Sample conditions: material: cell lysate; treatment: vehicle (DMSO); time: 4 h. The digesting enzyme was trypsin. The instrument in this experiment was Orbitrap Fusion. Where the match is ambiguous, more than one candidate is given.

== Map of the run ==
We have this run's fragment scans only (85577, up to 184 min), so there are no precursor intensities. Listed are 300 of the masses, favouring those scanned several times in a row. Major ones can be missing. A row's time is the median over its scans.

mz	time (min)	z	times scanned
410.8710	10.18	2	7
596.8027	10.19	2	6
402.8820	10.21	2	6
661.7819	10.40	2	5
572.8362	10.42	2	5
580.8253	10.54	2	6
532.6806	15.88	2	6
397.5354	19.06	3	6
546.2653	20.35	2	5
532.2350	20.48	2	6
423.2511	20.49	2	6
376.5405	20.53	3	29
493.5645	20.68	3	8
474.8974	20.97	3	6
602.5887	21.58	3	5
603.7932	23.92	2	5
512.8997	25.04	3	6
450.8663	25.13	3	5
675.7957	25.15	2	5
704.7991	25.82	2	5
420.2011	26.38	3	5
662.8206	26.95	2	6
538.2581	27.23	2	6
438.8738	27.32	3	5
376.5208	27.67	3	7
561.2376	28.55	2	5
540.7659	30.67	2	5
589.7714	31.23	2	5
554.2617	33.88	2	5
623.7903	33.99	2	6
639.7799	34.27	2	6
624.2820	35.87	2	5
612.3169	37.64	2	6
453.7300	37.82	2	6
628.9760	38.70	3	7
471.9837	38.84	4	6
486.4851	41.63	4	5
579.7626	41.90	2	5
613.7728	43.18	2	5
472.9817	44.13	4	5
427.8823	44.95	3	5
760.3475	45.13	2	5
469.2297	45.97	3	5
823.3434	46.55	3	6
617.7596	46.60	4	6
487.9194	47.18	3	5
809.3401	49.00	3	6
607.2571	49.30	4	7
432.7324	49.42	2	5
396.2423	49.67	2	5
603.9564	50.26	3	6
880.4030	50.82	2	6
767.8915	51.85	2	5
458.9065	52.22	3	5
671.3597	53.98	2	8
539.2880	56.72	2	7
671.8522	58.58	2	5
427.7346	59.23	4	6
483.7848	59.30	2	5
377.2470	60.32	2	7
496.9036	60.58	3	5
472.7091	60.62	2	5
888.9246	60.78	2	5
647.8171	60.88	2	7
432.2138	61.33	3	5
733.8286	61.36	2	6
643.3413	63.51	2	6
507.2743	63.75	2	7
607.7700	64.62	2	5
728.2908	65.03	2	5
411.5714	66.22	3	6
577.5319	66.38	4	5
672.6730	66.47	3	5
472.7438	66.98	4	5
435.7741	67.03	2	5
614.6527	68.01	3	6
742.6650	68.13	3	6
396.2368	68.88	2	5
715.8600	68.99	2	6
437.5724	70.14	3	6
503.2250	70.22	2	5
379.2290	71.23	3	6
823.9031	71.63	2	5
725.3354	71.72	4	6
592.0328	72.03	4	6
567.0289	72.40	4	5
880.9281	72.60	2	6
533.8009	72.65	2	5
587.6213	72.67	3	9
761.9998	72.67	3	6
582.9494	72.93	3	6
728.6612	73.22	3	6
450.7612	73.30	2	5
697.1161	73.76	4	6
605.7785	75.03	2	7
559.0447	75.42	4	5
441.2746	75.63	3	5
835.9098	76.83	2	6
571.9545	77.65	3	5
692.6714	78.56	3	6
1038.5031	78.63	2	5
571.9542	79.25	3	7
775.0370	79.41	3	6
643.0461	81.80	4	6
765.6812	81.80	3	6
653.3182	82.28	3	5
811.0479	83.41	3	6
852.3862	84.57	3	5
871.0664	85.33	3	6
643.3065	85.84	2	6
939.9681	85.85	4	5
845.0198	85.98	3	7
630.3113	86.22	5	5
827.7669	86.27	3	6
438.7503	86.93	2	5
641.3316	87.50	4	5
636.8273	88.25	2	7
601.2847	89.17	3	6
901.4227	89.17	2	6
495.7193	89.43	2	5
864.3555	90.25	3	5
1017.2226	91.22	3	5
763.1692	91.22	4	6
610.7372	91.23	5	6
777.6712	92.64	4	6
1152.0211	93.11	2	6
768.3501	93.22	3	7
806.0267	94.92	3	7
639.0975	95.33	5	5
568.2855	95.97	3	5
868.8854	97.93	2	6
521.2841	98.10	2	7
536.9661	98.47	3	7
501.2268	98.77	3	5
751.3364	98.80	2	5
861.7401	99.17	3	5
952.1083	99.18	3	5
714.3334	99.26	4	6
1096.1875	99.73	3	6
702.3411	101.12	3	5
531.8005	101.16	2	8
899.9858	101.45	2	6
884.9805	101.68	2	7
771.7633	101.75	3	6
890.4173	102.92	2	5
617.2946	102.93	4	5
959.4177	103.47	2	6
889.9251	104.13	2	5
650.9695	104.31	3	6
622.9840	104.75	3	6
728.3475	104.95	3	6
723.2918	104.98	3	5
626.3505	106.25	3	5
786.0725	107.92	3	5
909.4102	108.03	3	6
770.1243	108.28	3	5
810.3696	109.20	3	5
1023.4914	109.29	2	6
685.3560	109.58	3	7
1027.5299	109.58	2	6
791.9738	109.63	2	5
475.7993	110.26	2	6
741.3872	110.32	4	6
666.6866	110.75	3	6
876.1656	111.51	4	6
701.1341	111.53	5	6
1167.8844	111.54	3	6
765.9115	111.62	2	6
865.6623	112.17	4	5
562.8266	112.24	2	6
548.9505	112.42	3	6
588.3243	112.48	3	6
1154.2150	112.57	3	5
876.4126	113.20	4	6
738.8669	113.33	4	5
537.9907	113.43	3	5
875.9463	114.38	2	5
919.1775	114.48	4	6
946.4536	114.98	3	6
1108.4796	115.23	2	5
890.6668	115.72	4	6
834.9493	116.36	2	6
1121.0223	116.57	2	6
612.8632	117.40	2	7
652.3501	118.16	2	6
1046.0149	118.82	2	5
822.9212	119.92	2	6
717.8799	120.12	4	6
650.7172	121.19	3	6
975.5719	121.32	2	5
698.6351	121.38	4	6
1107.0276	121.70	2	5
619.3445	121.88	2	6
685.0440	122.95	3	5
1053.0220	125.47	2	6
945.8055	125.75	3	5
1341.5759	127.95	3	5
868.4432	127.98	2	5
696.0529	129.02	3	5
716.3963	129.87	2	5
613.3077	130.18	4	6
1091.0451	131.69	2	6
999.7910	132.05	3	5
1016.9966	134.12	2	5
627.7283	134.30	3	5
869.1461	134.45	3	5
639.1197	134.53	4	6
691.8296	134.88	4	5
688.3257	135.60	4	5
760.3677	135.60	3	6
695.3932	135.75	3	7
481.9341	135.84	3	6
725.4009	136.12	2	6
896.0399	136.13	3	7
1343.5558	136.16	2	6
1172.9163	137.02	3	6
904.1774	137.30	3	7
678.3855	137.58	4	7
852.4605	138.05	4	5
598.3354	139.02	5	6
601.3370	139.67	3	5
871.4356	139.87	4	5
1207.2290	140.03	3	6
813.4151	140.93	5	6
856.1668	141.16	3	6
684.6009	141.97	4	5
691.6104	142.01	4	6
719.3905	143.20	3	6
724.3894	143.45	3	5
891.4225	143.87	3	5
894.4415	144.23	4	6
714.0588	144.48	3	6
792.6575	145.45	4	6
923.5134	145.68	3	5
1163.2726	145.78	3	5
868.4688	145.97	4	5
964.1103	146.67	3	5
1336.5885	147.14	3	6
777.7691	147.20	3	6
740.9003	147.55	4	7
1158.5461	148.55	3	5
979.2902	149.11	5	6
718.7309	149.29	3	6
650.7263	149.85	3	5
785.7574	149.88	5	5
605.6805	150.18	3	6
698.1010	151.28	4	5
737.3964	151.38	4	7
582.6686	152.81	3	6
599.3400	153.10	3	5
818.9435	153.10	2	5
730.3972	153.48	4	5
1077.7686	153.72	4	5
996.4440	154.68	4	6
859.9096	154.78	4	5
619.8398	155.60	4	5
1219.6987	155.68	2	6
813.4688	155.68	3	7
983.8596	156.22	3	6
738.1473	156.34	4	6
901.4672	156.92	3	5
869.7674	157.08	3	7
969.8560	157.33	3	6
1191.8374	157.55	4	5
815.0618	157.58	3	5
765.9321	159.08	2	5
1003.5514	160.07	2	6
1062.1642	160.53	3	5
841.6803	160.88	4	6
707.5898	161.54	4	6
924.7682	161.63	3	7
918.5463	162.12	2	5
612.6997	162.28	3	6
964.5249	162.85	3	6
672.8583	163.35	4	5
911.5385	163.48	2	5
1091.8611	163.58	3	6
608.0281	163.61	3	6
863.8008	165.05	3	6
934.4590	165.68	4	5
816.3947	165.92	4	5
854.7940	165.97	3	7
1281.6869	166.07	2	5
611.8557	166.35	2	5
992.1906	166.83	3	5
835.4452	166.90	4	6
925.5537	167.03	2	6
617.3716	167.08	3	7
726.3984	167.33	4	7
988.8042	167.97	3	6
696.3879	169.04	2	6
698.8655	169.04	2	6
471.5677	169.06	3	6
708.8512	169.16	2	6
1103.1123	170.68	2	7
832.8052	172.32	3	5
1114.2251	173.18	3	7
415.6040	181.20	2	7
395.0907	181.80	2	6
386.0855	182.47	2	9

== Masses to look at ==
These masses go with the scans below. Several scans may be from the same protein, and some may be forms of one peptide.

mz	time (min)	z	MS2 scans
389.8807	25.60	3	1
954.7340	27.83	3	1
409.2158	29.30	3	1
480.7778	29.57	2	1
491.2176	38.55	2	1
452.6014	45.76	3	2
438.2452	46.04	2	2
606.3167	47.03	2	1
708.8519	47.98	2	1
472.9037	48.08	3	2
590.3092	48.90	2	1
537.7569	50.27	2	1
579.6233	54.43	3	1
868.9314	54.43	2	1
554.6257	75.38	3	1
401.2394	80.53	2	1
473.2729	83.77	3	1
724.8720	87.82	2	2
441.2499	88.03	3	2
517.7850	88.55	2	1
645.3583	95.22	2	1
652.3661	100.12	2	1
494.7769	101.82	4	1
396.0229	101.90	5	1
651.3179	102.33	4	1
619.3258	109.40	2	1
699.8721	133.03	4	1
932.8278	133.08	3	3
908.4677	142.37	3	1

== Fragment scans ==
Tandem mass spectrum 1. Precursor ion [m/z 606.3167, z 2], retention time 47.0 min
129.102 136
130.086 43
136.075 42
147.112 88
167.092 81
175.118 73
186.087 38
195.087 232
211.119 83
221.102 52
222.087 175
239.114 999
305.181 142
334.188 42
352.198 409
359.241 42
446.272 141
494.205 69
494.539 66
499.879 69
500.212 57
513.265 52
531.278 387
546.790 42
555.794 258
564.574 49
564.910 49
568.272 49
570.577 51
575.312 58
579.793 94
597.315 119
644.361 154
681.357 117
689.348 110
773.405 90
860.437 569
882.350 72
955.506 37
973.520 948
Fragment assignments:
* 147.11 = y1
* 305.18 = y3
* 531.28 = y5
* 644.36 = y6
* 773.41 = y7
* 860.44 = y8
* 973.52 = y9
* 555.79 = y10++
* 239.11 = b2
* 352.20 = b3
* 568.27 = b5
* 681.36 = b6
* 129.10 = y1-H2O
* 130.09 = y1-NH3
* 513.27 = y5-H2O
* 955.51 = y9-H2O
* 546.79 = y10-H2O++
* 221.10 = b2-H2O
* 334.19 = b3-H2O
* 211.12 = a2
* 597.32 = prec-H2O++
Call: THLSELPEGTK, probability 99%
From: Fructose-bisphosphate aldolase class 1 (fda, A0AA41K4F5, Enterocloster citroniae)

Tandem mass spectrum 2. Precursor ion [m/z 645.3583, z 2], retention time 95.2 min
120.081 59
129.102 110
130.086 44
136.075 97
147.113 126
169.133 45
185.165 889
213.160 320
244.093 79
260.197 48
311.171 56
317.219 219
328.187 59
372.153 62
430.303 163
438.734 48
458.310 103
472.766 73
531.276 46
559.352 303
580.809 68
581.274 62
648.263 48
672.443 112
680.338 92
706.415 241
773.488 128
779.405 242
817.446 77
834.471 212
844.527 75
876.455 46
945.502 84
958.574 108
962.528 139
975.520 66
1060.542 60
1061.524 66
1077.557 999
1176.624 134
Fragment assignments:
* 147.11 = y1
* 260.20 = y2
* 317.22 = y3
* 430.30 = y4
* 706.42 = y6
* 834.47 = y7
* 962.53 = y8
* 1077.56 = y9
* 1176.62 = y10
* 213.16 = b2
* 328.19 = b3
* 129.10 = y1-H2O
* 130.09 = y1-NH3
* 817.45 = y7-NH3
* 945.50 = y8-NH3
* 472.77 = y8-H2O++
* 185.17 = a2
* 244.09 = internal DQ
* 372.15 = internal DQQ
* 120.08 = immonium F
Call: IVDQQFEIGLK, probability 99%
From: Fructose-bisphosphate aldolase class 1 (fda, A0AA41K4F5, Enterocloster citroniae)
Likely co-fragmented peptide: VVTGHGEVPVNATLTGIIR (3+, m/z 645.03): y4 458.31, y5 559.35, y6 672.44, b7 680.34, y7 773.49, b8 779.41, y8 844.53, b9 876.46, y9 958.57, b10 975.52

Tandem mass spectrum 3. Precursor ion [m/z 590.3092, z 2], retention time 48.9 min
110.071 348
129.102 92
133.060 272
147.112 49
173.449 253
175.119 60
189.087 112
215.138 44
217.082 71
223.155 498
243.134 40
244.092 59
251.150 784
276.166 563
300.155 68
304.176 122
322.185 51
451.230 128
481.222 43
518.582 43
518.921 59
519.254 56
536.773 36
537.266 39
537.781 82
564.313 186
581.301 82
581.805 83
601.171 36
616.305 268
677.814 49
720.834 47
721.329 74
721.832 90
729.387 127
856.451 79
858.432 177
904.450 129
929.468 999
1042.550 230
Fragment assignments:
* 175.12 = y1
* 276.17 = y2
* 519.25 = y4
* 616.31 = y5
* 729.39 = y6
* 858.43 = y7
* 929.47 = y8
* 1042.55 = y9
* 251.15 = b2
* 322.19 = b3
* 451.23 = b4
* 564.31 = b5
* 904.45 = b8
* 304.18 = b3-H2O
* 223.16 = a2
* 581.30 = prec-H2O++
* 189.09 = internal DT-CO
* 215.14 = internal EL-CO
* 217.08 = internal DT
* 243.13 = internal EL
* 244.09 = internal QD
* 110.07 = immonium H
* 581.81 = prec-H2O++ M+1
Call: HLAELPQDTR, probability 99%
From: a variant or close relative of Fructose-bisphosphate aldolase class 1 (fda, A0AA41K4F5, Enterocloster citroniae)

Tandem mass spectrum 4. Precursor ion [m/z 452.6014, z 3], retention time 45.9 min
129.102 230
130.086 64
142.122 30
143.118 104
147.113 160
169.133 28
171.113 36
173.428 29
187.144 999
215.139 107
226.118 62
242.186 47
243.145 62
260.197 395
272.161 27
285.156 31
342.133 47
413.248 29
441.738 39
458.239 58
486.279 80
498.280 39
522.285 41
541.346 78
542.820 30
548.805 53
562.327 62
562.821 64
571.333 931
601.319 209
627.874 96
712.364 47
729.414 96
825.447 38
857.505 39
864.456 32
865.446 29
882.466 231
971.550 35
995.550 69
Fragment assignments: none
Call: no confident match

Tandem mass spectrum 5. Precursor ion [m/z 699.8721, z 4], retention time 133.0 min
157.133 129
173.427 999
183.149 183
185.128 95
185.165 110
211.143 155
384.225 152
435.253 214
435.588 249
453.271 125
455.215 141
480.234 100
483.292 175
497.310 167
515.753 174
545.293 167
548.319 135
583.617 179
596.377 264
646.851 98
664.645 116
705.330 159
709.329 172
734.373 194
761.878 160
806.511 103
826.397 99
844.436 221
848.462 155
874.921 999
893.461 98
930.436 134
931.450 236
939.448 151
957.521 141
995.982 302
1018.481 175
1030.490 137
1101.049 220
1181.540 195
Fragment assignments:
* 931.45 = y8
* 1018.48 = y9
* 1181.54 = y10
* 705.33 = y12++
* 761.88 = y13++
* 826.40 = y14++
* 874.92 = y15++
* 583.62 = y15+++
* 939.45 = y16++
* 995.98 = y17++
* 1101.05 = y19++
* 734.37 = y19+++
* 185.13 = b2
* 384.23 = b5
* 497.31 = b6
* 596.38 = b7
* 806.51 = b9
* 930.44 = y16-H2O++
* 157.13 = a2
* 183.15 = internal PI-CO
* 211.14 = internal PI
* 453.27 = internal PILE
* 455.22 = internal PEID
Call: IAAAGLVPILEPEIDIYSPDKAESER, probability 99%
From: Fructose-bisphosphate aldolase class 1 (fda, A0AA41K4F5, Enterocloster citroniae)

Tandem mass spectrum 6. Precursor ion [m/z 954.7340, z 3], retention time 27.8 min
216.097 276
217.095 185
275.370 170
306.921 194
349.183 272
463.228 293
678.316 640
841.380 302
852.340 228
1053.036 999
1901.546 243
Fragment assignments:
* 349.18 = y3
* 463.23 = y4
* 678.32 = y6
* 841.38 = y7
* 216.10 = b2
Call: SQNSSQNSSQNSSQNNSQNYSQNSSR, probability 60%; alternatively none of these, probability 40%
From: Mg-chelatase subunit ChlI (ABID13_003170, A0A3E2VJM4, Enterocloster citroniae), if the peptide is right

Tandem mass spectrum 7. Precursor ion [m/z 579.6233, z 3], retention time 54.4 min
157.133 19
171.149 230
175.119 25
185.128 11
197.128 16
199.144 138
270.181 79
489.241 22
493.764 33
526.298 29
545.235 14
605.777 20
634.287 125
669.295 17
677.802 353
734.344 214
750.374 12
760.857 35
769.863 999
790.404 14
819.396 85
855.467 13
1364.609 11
Fragment assignments:
* 175.12 = y1
* 489.24 = y4
* 605.78 = y10++
* 634.29 = y11++
* 677.80 = y12++
* 734.34 = y13++
* 769.86 = y14++
* 819.40 = y15++
* 199.14 = b2
* 270.18 = b3
* 669.30 = y12-NH3++
* 760.86 = y14-H2O++
* 171.15 = a2
* 157.13 = internal AL-CO
* 185.13 = internal AL
Call: VVALSGGYSREEANER, probability 99%
From: Fructose-bisphosphate aldolase class 1 (fda, A0AA41K4F5, Enterocloster citroniae)

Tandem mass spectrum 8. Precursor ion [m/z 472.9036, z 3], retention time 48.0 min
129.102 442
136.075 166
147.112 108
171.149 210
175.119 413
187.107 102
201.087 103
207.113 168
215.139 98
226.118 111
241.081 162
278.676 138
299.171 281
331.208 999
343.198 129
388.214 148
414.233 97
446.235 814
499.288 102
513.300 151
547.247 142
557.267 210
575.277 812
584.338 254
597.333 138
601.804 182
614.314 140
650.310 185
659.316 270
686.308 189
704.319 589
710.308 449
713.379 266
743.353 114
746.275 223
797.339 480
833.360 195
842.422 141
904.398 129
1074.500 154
Fragment assignments:
* 175.12 = y1
* 331.21 = y3
* 446.24 = y4
* 575.28 = y5
* 704.32 = y6
* 833.36 = y7
* 904.40 = y8
* 1074.50 = y10
* 601.80 = y11++
* 659.32 = y12++
* 343.20 = b3
* 513.30 = b5
* 584.34 = b6
* 713.38 = b7
* 842.42 = b8
* 557.27 = y5-H2O
* 686.31 = y6-H2O
* 650.31 = y12-H2O++
* 187.11 = a2
* 201.09 = internal AE
* 414.23 = internal DKGL
Call: VDKGLAEEEDGVR, probability 99%
From: Fructose-bisphosphate aldolase class 1 (fda, A0AA41K4F5, Enterocloster citroniae)

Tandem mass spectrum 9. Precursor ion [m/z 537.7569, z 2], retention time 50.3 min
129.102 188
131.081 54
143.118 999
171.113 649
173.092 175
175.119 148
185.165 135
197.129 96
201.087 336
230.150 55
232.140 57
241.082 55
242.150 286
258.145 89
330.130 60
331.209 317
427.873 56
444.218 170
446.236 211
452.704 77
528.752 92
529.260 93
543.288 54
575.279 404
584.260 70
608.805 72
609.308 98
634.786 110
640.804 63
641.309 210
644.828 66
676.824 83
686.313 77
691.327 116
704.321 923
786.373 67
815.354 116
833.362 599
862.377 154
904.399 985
Against scan 8, this peptide measures about 342.19 Da lighter. The peaks in common include that scan's y1, y3, y4, y5, y6, y7 and y8. Shifted by that mass: that scan's b5 to 171.11 (b2 here), b6 to 242.15 (b3 here).
Fragment assignments:
* 175.12 = y1
* 331.21 = y3
* 446.24 = y4
* 575.28 = y5
* 704.32 = y6
* 833.36 = y7
* 904.40 = y8
* 452.70 = y8++
* 171.11 = b2
* 242.15 = b3
* 686.31 = y6-H2O
* 815.35 = y7-H2O
* 143.12 = a2
* 528.75 = prec-H2O++
* 173.09 = internal AE-CO
* 201.09 = internal AE
* 330.13 = internal AEE
Call: GLAEEEDGVR, probability 99%
From: Fructose-bisphosphate aldolase class 1 (fda, A0AA41K4F5, Enterocloster citroniae)

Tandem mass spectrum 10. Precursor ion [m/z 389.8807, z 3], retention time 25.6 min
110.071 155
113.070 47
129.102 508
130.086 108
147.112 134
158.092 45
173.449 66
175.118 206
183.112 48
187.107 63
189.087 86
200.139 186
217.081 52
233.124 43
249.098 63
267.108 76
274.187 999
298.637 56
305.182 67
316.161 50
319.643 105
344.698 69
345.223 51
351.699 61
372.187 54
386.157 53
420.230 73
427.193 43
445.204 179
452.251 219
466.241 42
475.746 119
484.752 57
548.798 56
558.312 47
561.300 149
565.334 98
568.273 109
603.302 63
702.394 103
Fragment assignments:
* 147.11 = y1
* 305.18 = y3
* 452.25 = y4
* 565.33 = y5
* 702.39 = y6
* 351.70 = y6++
* 420.23 = y7++
* 484.75 = y8++
* 548.80 = y9++
* 200.14 = b2
* 466.24 = b4
* 603.30 = b5
* 129.10 = y1-H2O
* 130.09 = y1-NH3
* 475.75 = y8-H2O++
* 183.11 = b2-NH3
* 110.07 = immonium H
Call: AKEHHIFGTK, probability 99%
From: Fructose-bisphosphate aldolase class 1 (fda, A0AA41K4F5, Enterocloster citroniae)

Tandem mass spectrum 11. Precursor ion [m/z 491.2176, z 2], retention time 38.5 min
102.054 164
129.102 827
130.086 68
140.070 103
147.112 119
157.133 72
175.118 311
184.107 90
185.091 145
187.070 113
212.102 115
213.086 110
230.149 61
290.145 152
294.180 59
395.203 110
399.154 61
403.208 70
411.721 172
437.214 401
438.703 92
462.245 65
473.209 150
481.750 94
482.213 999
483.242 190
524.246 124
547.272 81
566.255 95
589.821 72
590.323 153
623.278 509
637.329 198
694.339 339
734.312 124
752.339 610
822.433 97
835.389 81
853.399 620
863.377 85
Fragment assignments:
* 175.12 = y1
* 290.15 = y2
* 437.21 = y3
* 566.26 = y4
* 623.28 = y5
* 734.31 = y6-H2O
* 212.10 = b2-H2O
* 213.09 = b2-NH3
* 399.15 = b4-NH3
* 482.21 = prec-H2O++
* 102.05 = immonium E
Call: QTEGEFDR, probability 95%
From: Fructose-bisphosphate aldolase class 1 (fda, A0AA41K4F5, Enterocloster citroniae)
Likely co-fragmented peptide: KTDLEGYR (2+, m/z 491.25): b2 230.15, y3 395.20, y4 524.25, y5 637.33, y7 853.40

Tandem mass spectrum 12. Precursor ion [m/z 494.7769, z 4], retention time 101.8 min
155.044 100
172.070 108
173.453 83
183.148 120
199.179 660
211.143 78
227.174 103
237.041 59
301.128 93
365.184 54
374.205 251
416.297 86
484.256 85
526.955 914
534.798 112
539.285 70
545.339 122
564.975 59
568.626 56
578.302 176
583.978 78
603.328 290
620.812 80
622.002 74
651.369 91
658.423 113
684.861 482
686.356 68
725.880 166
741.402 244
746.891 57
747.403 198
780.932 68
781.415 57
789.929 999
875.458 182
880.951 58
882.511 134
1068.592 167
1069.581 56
Fragment assignments:
* 416.30 = y3
* 545.34 = y4
* 658.42 = y5
* 882.51 = y7
* 1068.59 = y8
* 534.80 = y8++
* 603.33 = y9++
* 684.86 = y10++
* 741.40 = y11++
* 789.93 = y12++
* 526.96 = y12+++
* 564.98 = y13+++
* 875.46 = y14++
* 583.98 = y14+++
* 227.17 = b2
* 781.42 = y12-NH3++
* 199.18 = a2
* 172.07 = internal GN
* 183.15 = internal PL-CO
* 211.14 = internal PL
* 301.13 = internal YH
* 374.21 = internal PLY
Call: LIGNPLYHWSHLELRK, probability 99%
From: Uronate isomerase (uxaC, A0ABV1D751, Enterocloster hominis)

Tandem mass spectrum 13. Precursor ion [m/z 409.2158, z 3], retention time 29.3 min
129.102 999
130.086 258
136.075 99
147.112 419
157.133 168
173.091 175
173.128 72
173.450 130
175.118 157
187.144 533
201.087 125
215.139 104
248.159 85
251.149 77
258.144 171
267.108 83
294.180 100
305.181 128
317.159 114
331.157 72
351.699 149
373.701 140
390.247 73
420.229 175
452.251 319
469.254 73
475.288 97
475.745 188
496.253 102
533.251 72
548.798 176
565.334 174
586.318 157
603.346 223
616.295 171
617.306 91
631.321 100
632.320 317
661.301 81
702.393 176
Relative to scan 10, this peptide measures about 58.01 Da heavier. Shared peaks include scan 10's y1, y3, y4, y5, y6, y6++ and y7++. Moved by the same mass: that scan's b2 to 258.14, b5 to 661.30.
Fragment assignments:
* 147.11 = y1
* 248.16 = y2
* 305.18 = y3
* 452.25 = y4
* 565.33 = y5
* 702.39 = y6
* 351.70 = y6++
* 420.23 = y7++
* 258.14 = b2
* 661.30 = b5
* 331.16 = b5++
* 129.10 = y1-H2O
* 130.09 = y1-NH3
* 475.75 = y8-H2O++
Call: AK[Carboxymethyl]EHHIFGTK, probability 65%; alternatively none of these, probability 35%
From: Fructose-bisphosphate aldolase class 1 (fda, A0AA41K4F5, Enterocloster citroniae), if the peptide is right

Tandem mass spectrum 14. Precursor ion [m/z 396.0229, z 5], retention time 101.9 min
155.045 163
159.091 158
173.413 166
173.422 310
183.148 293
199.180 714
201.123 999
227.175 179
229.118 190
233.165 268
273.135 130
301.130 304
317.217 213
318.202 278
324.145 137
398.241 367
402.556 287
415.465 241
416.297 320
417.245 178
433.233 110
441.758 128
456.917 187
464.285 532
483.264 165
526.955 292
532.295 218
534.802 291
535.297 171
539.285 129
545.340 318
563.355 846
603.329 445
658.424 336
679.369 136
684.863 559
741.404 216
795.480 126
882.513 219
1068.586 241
Same neutral mass as scan 12, in a different charge state and at about the same time. The peaks in common include that scan's y5, y7, y8, y8++, y9++, y10++, y11++ and y12+++.
Fragment assignments:
* 416.30 = y3
* 545.34 = y4
* 658.42 = y5
* 795.48 = y6
* 882.51 = y7
* 441.76 = y7++
* 1068.59 = y8
* 534.80 = y8++
* 603.33 = y9++
* 402.56 = y9+++
* 684.86 = y10++
* 741.40 = y11++
* 526.96 = y12+++
* 227.18 = b2
* 398.24 = b4
* 199.18 = a2
* 273.14 = internal YH-CO
* 301.13 = internal YH
* 324.15 = internal HW
* 159.09 = immonium W
Call: LIGNPLYHWSHLELRK, probability 99%
From: Uronate isomerase (uxaC, A0ABV1D751, Enterocloster hominis)

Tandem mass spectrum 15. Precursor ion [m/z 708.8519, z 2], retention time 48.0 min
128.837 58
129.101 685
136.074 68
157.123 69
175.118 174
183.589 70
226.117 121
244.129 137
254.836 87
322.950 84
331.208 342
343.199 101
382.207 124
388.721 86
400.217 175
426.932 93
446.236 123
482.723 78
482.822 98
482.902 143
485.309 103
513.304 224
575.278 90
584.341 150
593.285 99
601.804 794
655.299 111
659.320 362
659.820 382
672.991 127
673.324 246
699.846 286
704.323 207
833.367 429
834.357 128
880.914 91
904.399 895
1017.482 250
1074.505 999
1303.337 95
Same neutral mass as scan 8, in a different charge state and at about the same time. Shared peaks include scan 8's y4, y5, y6, y7, y8, y10, y11++ and y12++.
Fragment assignments:
* 175.12 = y1
* 331.21 = y3
* 446.24 = y4
* 575.28 = y5
* 704.32 = y6
* 833.37 = y7
* 904.40 = y8
* 1017.48 = y9
* 1074.51 = y10
* 601.80 = y11++
* 659.32 = y12++
* 343.20 = b3
* 400.22 = b4
* 513.30 = b5
* 584.34 = b6
* 593.29 = y11-NH3++
* 382.21 = b4-H2O
* 485.31 = a5
* 699.85 = prec-H2O++
* 244.13 = internal DK
* 659.82 = y12++ M+1
Call: VDKGLAEEEDGVR, probability 99%
From: Fructose-bisphosphate aldolase class 1 (fda, A0AA41K4F5, Enterocloster citroniae)

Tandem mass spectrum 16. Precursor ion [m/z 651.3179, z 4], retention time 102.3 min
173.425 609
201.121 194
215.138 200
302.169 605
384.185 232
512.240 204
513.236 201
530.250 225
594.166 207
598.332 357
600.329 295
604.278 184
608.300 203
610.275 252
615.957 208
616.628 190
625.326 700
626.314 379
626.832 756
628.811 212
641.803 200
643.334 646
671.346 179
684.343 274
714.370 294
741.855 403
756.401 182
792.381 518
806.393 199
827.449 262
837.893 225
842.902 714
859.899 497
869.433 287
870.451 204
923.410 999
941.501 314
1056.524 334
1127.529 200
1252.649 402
Fragment assignments:
* 941.50 = y7
* 1252.65 = y10
* 626.83 = y10++
* 684.34 = y11++
* 741.86 = y12++
* 792.38 = y13++
* 842.90 = y14++
* 923.41 = y15++
* 530.25 = b5
* 643.33 = b6
* 512.24 = b5-H2O
* 625.33 = b6-H2O
* 626.31 = b6-NH3
* 201.12 = internal VT
* 215.14 = internal TL
Call: QSNVTLIC[+58.0055]TTDDPVDTLEWHKK picked at isotope +1, probability 90%
From: Uronate isomerase (uxaC, A0ABV1D751, Enterocloster hominis)

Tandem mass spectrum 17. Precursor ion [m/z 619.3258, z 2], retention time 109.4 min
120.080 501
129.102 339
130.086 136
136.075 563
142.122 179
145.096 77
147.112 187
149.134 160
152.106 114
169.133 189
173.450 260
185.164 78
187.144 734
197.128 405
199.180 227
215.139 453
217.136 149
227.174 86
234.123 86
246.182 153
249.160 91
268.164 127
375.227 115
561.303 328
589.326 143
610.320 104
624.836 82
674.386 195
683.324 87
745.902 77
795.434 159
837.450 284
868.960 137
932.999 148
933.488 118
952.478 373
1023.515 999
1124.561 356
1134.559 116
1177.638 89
Fragment assignments:
* 147.11 = y1
* 246.18 = y2
* 375.23 = y3
* 561.30 = y4
* 674.39 = y5
* 837.45 = y6
* 952.48 = y7
* 1023.52 = y8
* 1124.56 = y9
* 215.14 = b2
* 129.10 = y1-H2O
* 130.09 = y1-NH3
* 197.13 = b2-H2O
* 268.16 = b3-H2O
* 187.14 = a2
* 610.32 = prec-H2O++
* 136.08 = immonium Y
Call: LTADYLWEVK, probability 99%
From: Fructose-bisphosphate aldolase class 1 (fda, A0AA41K4F5, Enterocloster citroniae)

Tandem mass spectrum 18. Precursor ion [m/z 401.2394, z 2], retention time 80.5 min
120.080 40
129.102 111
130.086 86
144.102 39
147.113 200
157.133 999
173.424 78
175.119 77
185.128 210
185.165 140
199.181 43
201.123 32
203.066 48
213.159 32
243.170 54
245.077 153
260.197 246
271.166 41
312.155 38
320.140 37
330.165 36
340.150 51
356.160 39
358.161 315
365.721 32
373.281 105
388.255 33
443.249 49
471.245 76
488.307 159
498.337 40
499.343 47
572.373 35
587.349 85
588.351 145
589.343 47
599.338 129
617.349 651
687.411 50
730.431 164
Fragment assignments:
* 147.11 = y1
* 260.20 = y2
* 373.28 = y3
* 488.31 = y4
* 617.35 = y5
* 730.43 = y6
* 365.72 = y6++
* 185.13 = b2
* 129.10 = y1-H2O
* 130.09 = y1-NH3
* 243.17 = y2-NH3
* 599.34 = y5-H2O
* 157.13 = a2
* 245.08 = internal ED
* 340.15 = internal LED-H2O
* 358.16 = internal LED
* 471.25 = internal LEDI
Call: ALEDIIK, probability 95%
From: Uronate isomerase (uxaC, A0ABV1D751, Enterocloster hominis)

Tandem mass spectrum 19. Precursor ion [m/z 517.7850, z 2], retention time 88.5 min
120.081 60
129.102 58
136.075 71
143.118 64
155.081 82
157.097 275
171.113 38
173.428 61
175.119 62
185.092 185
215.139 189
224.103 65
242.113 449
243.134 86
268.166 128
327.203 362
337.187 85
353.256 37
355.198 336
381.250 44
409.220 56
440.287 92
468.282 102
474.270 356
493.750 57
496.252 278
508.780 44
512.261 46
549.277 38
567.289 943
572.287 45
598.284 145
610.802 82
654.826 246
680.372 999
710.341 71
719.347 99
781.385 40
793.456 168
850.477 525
Fragment assignments:
* 175.12 = y1
* 409.22 = y3
* 496.25 = y4
* 567.29 = y5
* 680.37 = y6
* 793.46 = y7
* 850.48 = y8
* 474.27 = y9++
* 185.09 = b2
* 242.11 = b3
* 355.20 = b4
* 468.28 = b5
* 549.28 = y5-H2O
* 224.10 = b3-H2O
* 337.19 = b4-H2O
* 157.10 = a2
* 327.20 = a4
* 440.29 = a5
* 508.78 = prec-H2O++
* 143.12 = internal GL-CO
* 155.08 = internal PG
* 171.11 = internal GL
* 268.17 = internal PGL
* 381.25 = internal PGLI
* 120.08 = immonium F
Call: SPGLIASFSR, probability 99%
From: Fructose-bisphosphate aldolase class 1 (fda, A0AA41K4F5, Enterocloster citroniae)

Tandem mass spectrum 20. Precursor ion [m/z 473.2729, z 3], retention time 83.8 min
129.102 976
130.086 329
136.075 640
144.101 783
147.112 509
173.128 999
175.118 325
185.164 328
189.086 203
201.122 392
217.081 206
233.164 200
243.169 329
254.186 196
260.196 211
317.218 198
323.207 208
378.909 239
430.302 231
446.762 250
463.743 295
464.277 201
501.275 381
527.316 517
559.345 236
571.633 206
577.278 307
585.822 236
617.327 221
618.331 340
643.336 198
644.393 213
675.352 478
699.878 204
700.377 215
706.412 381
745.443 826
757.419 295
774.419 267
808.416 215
Against scan 2, this peptide measures about 128.09 Da heavier. Recurring here: that scan's y1, y2, y3, y4 and y6.
Fragment assignments:
* 147.11 = y1
* 260.20 = y2
* 317.22 = y3
* 430.30 = y4
* 559.35 = y5
* 706.41 = y6
* 129.10 = y1-H2O
* 130.09 = y1-NH3
* 243.17 = y2-NH3
Call: KIVDQQFEIGLK, probability 99%
From: Fructose-bisphosphate aldolase class 1 (fda, A0AA41K4F5, Enterocloster citroniae)

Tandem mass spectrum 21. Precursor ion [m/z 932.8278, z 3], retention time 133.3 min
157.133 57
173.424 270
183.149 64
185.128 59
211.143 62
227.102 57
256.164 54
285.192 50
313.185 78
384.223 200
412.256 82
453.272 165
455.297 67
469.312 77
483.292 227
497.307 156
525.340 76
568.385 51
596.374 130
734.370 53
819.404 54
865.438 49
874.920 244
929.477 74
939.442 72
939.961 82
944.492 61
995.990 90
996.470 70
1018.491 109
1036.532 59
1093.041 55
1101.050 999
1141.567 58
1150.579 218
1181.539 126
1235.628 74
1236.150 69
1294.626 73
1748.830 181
The same neutral mass as scan 5, in a different charge state and at about the same time. Shared peaks include that scan's b6, b7, y9, y10, y15++, y16++, y17++ and y19++.
Fragment assignments:
* 1018.49 = y9
* 1181.54 = y10
* 1294.63 = y11
* 1748.83 = y15
* 874.92 = y15++
* 939.44 = y16++
* 995.99 = y17++
* 1101.05 = y19++
* 1150.58 = y20++
* 1235.63 = y22++
* 185.13 = b2
* 256.16 = b3
* 384.22 = b5
* 497.31 = b6
* 596.37 = b7
* 1141.57 = y20-H2O++
* 157.13 = a2
* 469.31 = a6
* 183.15 = internal PI-CO
* 211.14 = internal PI
* 227.10 = internal EP
* 313.19 = internal AAGL
* 453.27 = internal PILE
Call: IAAAGLVPILEPEIDIYSPDKAESER, probability 90%
From: Fructose-bisphosphate aldolase class 1 (fda, A0AA41K4F5, Enterocloster citroniae)

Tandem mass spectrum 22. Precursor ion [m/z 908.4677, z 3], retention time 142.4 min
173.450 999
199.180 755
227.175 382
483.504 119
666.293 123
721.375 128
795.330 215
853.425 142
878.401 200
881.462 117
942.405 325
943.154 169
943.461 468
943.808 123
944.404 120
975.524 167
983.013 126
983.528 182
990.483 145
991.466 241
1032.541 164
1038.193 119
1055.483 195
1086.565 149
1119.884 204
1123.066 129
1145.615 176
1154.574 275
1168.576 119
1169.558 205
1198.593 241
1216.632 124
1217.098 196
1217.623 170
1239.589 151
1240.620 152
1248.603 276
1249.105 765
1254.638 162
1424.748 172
Fragment assignments:
* 666.29 = y5
* 795.33 = y6
* 942.41 = y7
* 1055.48 = y8
* 1168.58 = y9
* 1239.59 = y10
* 1154.57 = y20++
* 1248.60 = y22++
* 227.18 = b2
* 878.40 = y7-CH4SO
* 199.18 = a2
* 1249.11 = y22++ M+1
Call: IITSPSFTSDHILAAILFENTM[Oxidation]ER picked at isotope +1, probability 90%
From: Fructose-bisphosphate aldolase class 1 (fda, A0AA41K4F5, Enterocloster citroniae)

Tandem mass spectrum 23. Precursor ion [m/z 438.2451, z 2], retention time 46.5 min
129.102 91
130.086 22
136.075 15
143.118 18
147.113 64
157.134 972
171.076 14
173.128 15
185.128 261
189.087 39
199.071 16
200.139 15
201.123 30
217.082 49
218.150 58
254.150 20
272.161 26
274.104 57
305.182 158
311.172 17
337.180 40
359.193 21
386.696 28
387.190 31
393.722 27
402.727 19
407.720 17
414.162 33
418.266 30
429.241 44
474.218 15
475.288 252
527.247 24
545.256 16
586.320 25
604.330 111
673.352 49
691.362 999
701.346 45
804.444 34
Fragment assignments:
* 147.11 = y1
* 218.15 = y2
* 305.18 = y3
* 418.27 = y4
* 475.29 = y5
* 604.33 = y6
* 691.36 = y7
* 804.44 = y8
* 402.73 = y8++
* 185.13 = b2
* 272.16 = b3
* 129.10 = y1-H2O
* 130.09 = y1-NH3
* 200.14 = y2-H2O
* 201.12 = y2-NH3
* 586.32 = y6-H2O
* 673.35 = y7-H2O
* 337.18 = y7-H2O++
* 393.72 = y8-H2O++
* 254.15 = b3-H2O
* 157.13 = a2
* 429.24 = prec-H2O++
* 189.09 = internal SE-CO
* 199.07 = internal SE-H2O
* 217.08 = internal SE
* 274.10 = internal SEG
* 387.19 = internal LSEG
Call: ALSEGLSAK, probability 99%
From: Fructose-bisphosphate aldolase class 1 (fda, A0AA41K4F5, Enterocloster citroniae)

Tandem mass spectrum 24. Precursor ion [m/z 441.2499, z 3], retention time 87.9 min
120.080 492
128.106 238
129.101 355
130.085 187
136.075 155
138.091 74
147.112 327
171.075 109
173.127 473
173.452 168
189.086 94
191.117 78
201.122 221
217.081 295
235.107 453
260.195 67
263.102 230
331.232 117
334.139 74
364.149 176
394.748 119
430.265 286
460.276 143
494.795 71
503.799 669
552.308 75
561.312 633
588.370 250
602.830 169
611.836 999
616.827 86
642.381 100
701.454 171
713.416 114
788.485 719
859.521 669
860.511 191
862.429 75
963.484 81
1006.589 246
Fragment assignments:
* 147.11 = y1
* 260.20 = y2
* 331.23 = y3
* 460.28 = y4
* 588.37 = y5
* 701.45 = y6
* 788.49 = y7
* 394.75 = y7++
* 859.52 = y8
* 430.27 = y8++
* 1006.59 = y9
* 503.80 = y9++
* 561.31 = y10++
* 611.84 = y11++
* 201.12 = b2
* 129.10 = y1-H2O
* 130.09 = y1-NH3
* 494.80 = y9-H2O++
* 552.31 = y10-H2O++
* 602.83 = y11-H2O++
* 173.13 = a2
* 189.09 = internal TD-CO
* 217.08 = internal TD
* 235.11 = internal DF-CO
* 263.10 = internal DF
* 334.14 = internal DFA
* 364.15 = internal TDF
* 120.08 = immonium F
Call: VTDFASLKEALK, probability 99%
From: Uronate isomerase (uxaC, A0ABV1D751, Enterocloster hominis)

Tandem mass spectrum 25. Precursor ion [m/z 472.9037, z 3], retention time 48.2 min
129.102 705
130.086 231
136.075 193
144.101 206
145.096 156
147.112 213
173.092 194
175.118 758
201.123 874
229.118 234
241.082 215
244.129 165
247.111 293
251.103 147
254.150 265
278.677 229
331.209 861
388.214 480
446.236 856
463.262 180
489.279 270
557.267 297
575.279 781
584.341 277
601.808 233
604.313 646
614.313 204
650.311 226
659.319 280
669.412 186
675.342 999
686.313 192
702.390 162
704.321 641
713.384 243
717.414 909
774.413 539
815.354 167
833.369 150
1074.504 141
The same neutral mass as scan 15, in a different charge state and at about the same time. The peaks in common include scan 15's y3, y4, y5, y6, y7, y10, y11++ and y12++.
Fragment assignments:
* 175.12 = y1
* 331.21 = y3
* 446.24 = y4
* 575.28 = y5
* 704.32 = y6
* 833.37 = y7
* 1074.50 = y10
* 601.81 = y11++
* 659.32 = y12++
* 584.34 = b6
* 713.38 = b7
* 557.27 = y5-H2O
* 686.31 = y6-H2O
* 815.35 = y7-H2O
* 650.31 = y12-H2O++
* 244.13 = internal DK
Call: VDKGLAEEEDGVR, probability 99%
From: Fructose-bisphosphate aldolase class 1 (fda, A0AA41K4F5, Enterocloster citroniae)

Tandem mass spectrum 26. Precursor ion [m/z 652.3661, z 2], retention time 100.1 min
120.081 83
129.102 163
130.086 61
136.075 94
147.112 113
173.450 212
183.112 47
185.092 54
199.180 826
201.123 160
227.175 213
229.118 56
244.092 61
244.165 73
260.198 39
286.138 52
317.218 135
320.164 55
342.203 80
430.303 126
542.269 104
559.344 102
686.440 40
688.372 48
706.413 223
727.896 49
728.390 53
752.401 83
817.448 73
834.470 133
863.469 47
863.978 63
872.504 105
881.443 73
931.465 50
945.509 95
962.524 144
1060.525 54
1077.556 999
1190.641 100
Fragment assignments:
* 147.11 = y1
* 260.20 = y2
* 317.22 = y3
* 430.30 = y4
* 559.34 = y5
* 706.41 = y6
* 834.47 = y7
* 962.52 = y8
* 1077.56 = y9
* 1190.64 = y10
* 227.18 = b2
* 342.20 = b3
* 129.10 = y1-H2O
* 130.09 = y1-NH3
* 817.45 = y7-NH3
* 945.51 = y8-NH3
* 1060.53 = y9-NH3
* 199.18 = a2
* 201.12 = internal ID-CO
* 229.12 = internal ID
* 244.09 = internal DQ
* 120.08 = immonium F
Call: IIDQQFEIGLK, probability 99%
From: a variant or close relative of Fructose-bisphosphate aldolase class 1 (fda, A0AA41K4F5, Enterocloster citroniae)

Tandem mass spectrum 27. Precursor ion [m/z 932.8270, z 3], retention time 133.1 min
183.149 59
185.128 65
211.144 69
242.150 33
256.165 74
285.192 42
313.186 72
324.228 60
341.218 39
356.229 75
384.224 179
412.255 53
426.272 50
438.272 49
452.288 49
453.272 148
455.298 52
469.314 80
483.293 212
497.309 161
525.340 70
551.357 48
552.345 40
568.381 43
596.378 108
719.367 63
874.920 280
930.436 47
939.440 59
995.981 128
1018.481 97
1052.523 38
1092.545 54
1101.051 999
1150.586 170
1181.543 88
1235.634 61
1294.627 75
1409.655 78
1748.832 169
Same neutral mass as scan 5, in a different charge state and at about the same time. Recurring here: scan 5's b6, b7, y9, y10, y15++, y16++, y17++ and y19++.
Fragment assignments:
* 719.37 = y6
* 1018.48 = y9
* 1181.54 = y10
* 1294.63 = y11
* 1409.66 = y12
* 1748.83 = y15
* 874.92 = y15++
* 939.44 = y16++
* 995.98 = y17++
* 1052.52 = y18++
* 1101.05 = y19++
* 1150.59 = y20++
* 1235.63 = y22++
* 185.13 = b2
* 256.17 = b3
* 384.22 = b5
* 497.31 = b6
* 596.38 = b7
* 930.44 = y16-H2O++
* 1092.55 = y19-NH3++
* 356.23 = a5
* 469.31 = a6
* 568.38 = a7
* 183.15 = internal PI-CO
* 211.14 = internal PI
* 242.15 = internal AGL
* 313.19 = internal AAGL
* 324.23 = internal PIL
* 341.22 = internal AGLV
* 453.27 = internal PILE
Call: IAAAGLVPILEPEIDIYSPDKAESER, probability 99%
From: Fructose-bisphosphate aldolase class 1 (fda, A0AA41K4F5, Enterocloster citroniae)

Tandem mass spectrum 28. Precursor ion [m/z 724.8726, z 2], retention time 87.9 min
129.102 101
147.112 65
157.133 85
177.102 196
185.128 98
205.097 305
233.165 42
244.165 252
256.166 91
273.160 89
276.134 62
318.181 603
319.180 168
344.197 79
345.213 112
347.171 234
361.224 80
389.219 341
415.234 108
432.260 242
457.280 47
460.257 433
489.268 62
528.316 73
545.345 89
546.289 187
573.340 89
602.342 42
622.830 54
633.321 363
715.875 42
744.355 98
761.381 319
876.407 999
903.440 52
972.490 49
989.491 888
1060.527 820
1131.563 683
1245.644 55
Fragment assignments:
* 147.11 = y1
* 244.17 = y2
* 345.21 = y3
* 489.27 = y5
* 546.29 = y6
* 633.32 = y7
* 761.38 = y8
* 876.41 = y9
* 989.49 = y10
* 1060.53 = y11
* 1131.56 = y12
* 622.83 = y13++
* 205.10 = b2
* 318.18 = b3
* 389.22 = b4
* 460.26 = b5
* 573.34 = b6
* 129.10 = y1-H2O
* 744.36 = y8-NH3
* 177.10 = a2
* 361.22 = a4
* 432.26 = a5
* 545.35 = a6
* 157.13 = internal IA-CO
* 185.13 = internal IA
* 256.17 = internal IAA
Call: GFIAALDQSGGSTPK, probability 99%
From: Fructose-bisphosphate aldolase class 1 (fda, A0AA41K4F5, Enterocloster citroniae)

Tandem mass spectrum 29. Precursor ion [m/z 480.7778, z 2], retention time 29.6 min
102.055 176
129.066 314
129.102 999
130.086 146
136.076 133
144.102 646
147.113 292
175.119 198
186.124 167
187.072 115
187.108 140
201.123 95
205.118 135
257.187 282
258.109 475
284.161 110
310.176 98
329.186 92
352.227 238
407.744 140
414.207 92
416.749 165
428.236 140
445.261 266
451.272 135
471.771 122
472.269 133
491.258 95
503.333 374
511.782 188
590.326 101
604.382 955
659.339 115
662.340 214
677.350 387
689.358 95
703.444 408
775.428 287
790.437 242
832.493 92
Fragment assignments:
* 175.12 = y1
* 503.33 = y4
* 604.38 = y5
* 703.44 = y6
* 352.23 = y6++
* 832.49 = y7
* 416.75 = y7++
* 445.26 = y8++
* 129.07 = b2
* 258.11 = b3
* 407.74 = y7-H2O++
* 471.77 = prec-H2O++
* 472.27 = prec-NH3++
* 187.07 = internal GE
* 201.12 = internal VT
* 102.06 = immonium E
Call: AGEVTSIKR, probability 95%
From: FeoA domain protein (CLOSTASPAR_02035, C0CYF9, [Clostridium] asparagiforme)

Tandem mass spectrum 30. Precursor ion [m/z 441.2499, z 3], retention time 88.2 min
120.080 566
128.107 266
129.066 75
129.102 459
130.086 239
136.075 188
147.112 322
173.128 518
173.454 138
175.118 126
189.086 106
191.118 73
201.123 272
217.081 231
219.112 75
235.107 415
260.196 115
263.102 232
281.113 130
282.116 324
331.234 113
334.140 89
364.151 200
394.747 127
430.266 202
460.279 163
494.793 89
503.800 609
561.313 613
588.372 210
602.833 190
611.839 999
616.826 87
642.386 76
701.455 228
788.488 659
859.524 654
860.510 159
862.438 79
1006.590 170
Same precursor as scan 24 and at about the same time. The peaks in common include scan 24's y7, y7++, y8, y8++, y9, y9++, y10++ and y11++.
Fragment assignments:
* 147.11 = y1
* 260.20 = y2
* 331.23 = y3
* 460.28 = y4
* 588.37 = y5
* 701.46 = y6
* 788.49 = y7
* 394.75 = y7++
* 859.52 = y8
* 430.27 = y8++
* 1006.59 = y9
* 503.80 = y9++
* 561.31 = y10++
* 611.84 = y11++
* 201.12 = b2
* 129.10 = y1-H2O
* 130.09 = y1-NH3
* 494.79 = y9-H2O++
* 602.83 = y11-H2O++
* 173.13 = a2
* 189.09 = internal TD-CO
* 191.12 = internal FA-CO
* 217.08 = internal TD
* 219.11 = internal FA
* 235.11 = internal DF-CO
* 263.10 = internal DF
* 334.14 = internal DFA
* 364.15 = internal TDF
* 120.08 = immonium F
Call: VTDFASLKEALK, probability 99%
From: Uronate isomerase (uxaC, A0ABV1D751, Enterocloster hominis)

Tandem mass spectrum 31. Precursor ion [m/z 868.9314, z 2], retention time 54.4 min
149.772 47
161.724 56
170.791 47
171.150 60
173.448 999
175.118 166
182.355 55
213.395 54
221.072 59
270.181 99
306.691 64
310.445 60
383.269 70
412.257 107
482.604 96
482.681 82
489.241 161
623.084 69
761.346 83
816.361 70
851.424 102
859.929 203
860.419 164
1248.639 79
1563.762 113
Same neutral mass as scan 7, at another charge and at about the same time. The peaks in common include that scan's b3, y1 and y4.
Fragment assignments:
* 175.12 = y1
* 489.24 = y4
* 270.18 = b3
* 383.27 = b4
* 1248.64 = b12
* 761.35 = y14-NH3++
* 171.15 = a2
* 859.93 = prec-H2O++
* 860.42 = prec-NH3++
Call: VVALSGGYSREEANER, probability 90%
From: Fructose-bisphosphate aldolase class 1 (fda, A0AA41K4F5, Enterocloster citroniae)

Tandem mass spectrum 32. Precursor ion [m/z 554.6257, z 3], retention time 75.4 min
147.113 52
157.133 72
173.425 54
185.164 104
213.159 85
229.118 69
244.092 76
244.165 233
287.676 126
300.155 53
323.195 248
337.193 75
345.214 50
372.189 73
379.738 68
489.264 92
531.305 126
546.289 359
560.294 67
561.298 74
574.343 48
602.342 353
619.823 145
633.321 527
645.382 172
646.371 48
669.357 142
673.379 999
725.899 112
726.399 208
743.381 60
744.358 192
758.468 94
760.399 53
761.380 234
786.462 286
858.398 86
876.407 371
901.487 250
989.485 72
Against scan 28, this peptide measures about 213.12 Da heavier. Shared peaks include that scan's y2, y3, y5, y6, y7, y8, y9 and y10. Shifted by that mass: scan 28's b3 to 531.31 (b5 here), b4 to 602.34 (b6 here), b5 to 673.38 (b7 here), b6 to 786.46 (b8 here).
Fragment assignments:
* 147.11 = y1
* 244.17 = y2
* 345.21 = y3
* 489.26 = y5
* 546.29 = y6
* 633.32 = y7
* 761.38 = y8
* 876.41 = y9
* 989.49 = y10
* 531.31 = b5
* 602.34 = b6
* 673.38 = b7
* 337.19 = b7++
* 786.46 = b8
* 901.49 = b9
* 744.36 = y8-NH3
* 372.19 = y8-H2O++
* 858.40 = y9-H2O
* 574.34 = a6
* 645.38 = a7
* 758.47 = a8
* 229.12 = internal LD
* 244.09 = internal DQ
* 300.16 = internal ALD
Call: GRGFIAALDQSGGSTPK, probability 99%
From: Fructose-bisphosphate aldolase class 1 (fda, A0AA41K4F5, Enterocloster citroniae)

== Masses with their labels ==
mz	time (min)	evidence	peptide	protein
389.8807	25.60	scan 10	AKEHHIFGTK	fda
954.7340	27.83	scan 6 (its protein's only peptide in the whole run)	SQNSSQNSSQNSSQNNSQNYSQNSSR (uncertain)	Mg-chelatase subunit ChlI (A0A3E2VJM4), if the peptide is right (rests on one peptide)
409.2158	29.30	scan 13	AK[Carboxymethyl]EHHIFGTK (uncertain)	fda, if the peptide is right
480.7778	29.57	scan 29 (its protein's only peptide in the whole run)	AGEVTSIKR	FeoA domain protein (C0CYF9) (rests on one peptide)
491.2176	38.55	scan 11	QTEGEFDR	fda
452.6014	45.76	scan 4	not assigned	-
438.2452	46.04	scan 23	ALSEGLSAK	fda
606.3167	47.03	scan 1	THLSELPEGTK	fda
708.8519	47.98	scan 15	VDKGLAEEEDGVR	fda
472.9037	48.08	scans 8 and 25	VDKGLAEEEDGVR	fda
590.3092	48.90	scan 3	HLAELPQDTR	a variant or close relative of fda
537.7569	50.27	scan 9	GLAEEEDGVR	fda
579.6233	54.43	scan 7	VVALSGGYSREEANER	fda
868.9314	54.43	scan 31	VVALSGGYSREEANER	fda
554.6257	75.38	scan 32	GRGFIAALDQSGGSTPK	fda
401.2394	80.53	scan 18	ALEDIIK	uxaC
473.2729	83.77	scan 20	KIVDQQFEIGLK	fda
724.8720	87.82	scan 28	GFIAALDQSGGSTPK	fda
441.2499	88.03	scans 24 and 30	VTDFASLKEALK	uxaC
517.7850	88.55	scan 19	SPGLIASFSR	fda
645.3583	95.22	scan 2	IVDQQFEIGLK	fda
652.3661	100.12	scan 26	IIDQQFEIGLK	a variant or close relative of fda
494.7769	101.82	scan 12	LIGNPLYHWSHLELRK	uxaC
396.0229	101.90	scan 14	LIGNPLYHWSHLELRK	uxaC
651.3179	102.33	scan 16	QSNVTLIC[+58.0055]TTDDPVDTLEWHKK picked at isotope +1	uxaC
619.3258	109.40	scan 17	LTADYLWEVK	fda
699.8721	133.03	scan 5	IAAAGLVPILEPEIDIYSPDKAESER	fda
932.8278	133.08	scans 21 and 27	IAAAGLVPILEPEIDIYSPDKAESER	fda
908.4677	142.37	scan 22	IITSPSFTSDHILAAILFENTM[Oxidation]ER picked at isotope +1	fda

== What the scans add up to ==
- Scans 1, 2, 3, 5, 7, 8, 9, 10, 11, 15, 17, 19, 20, 21, 22, 23, 25, 26, 27, 28, 31 and 32: 17 peptides of Fructose-bisphosphate aldolase class 1 (fda, A0AA41K4F5, Enterocloster citroniae) or of its close relatives. Scan 13 may belong here too.
- Scans 12, 14, 16, 18, 24 and 30: 4 peptides of Uronate isomerase (uxaC, A0ABV1D751, Enterocloster hominis). These scans cover residues 95-110, 147-168, 211-222 and 446-452 of its 471 residues.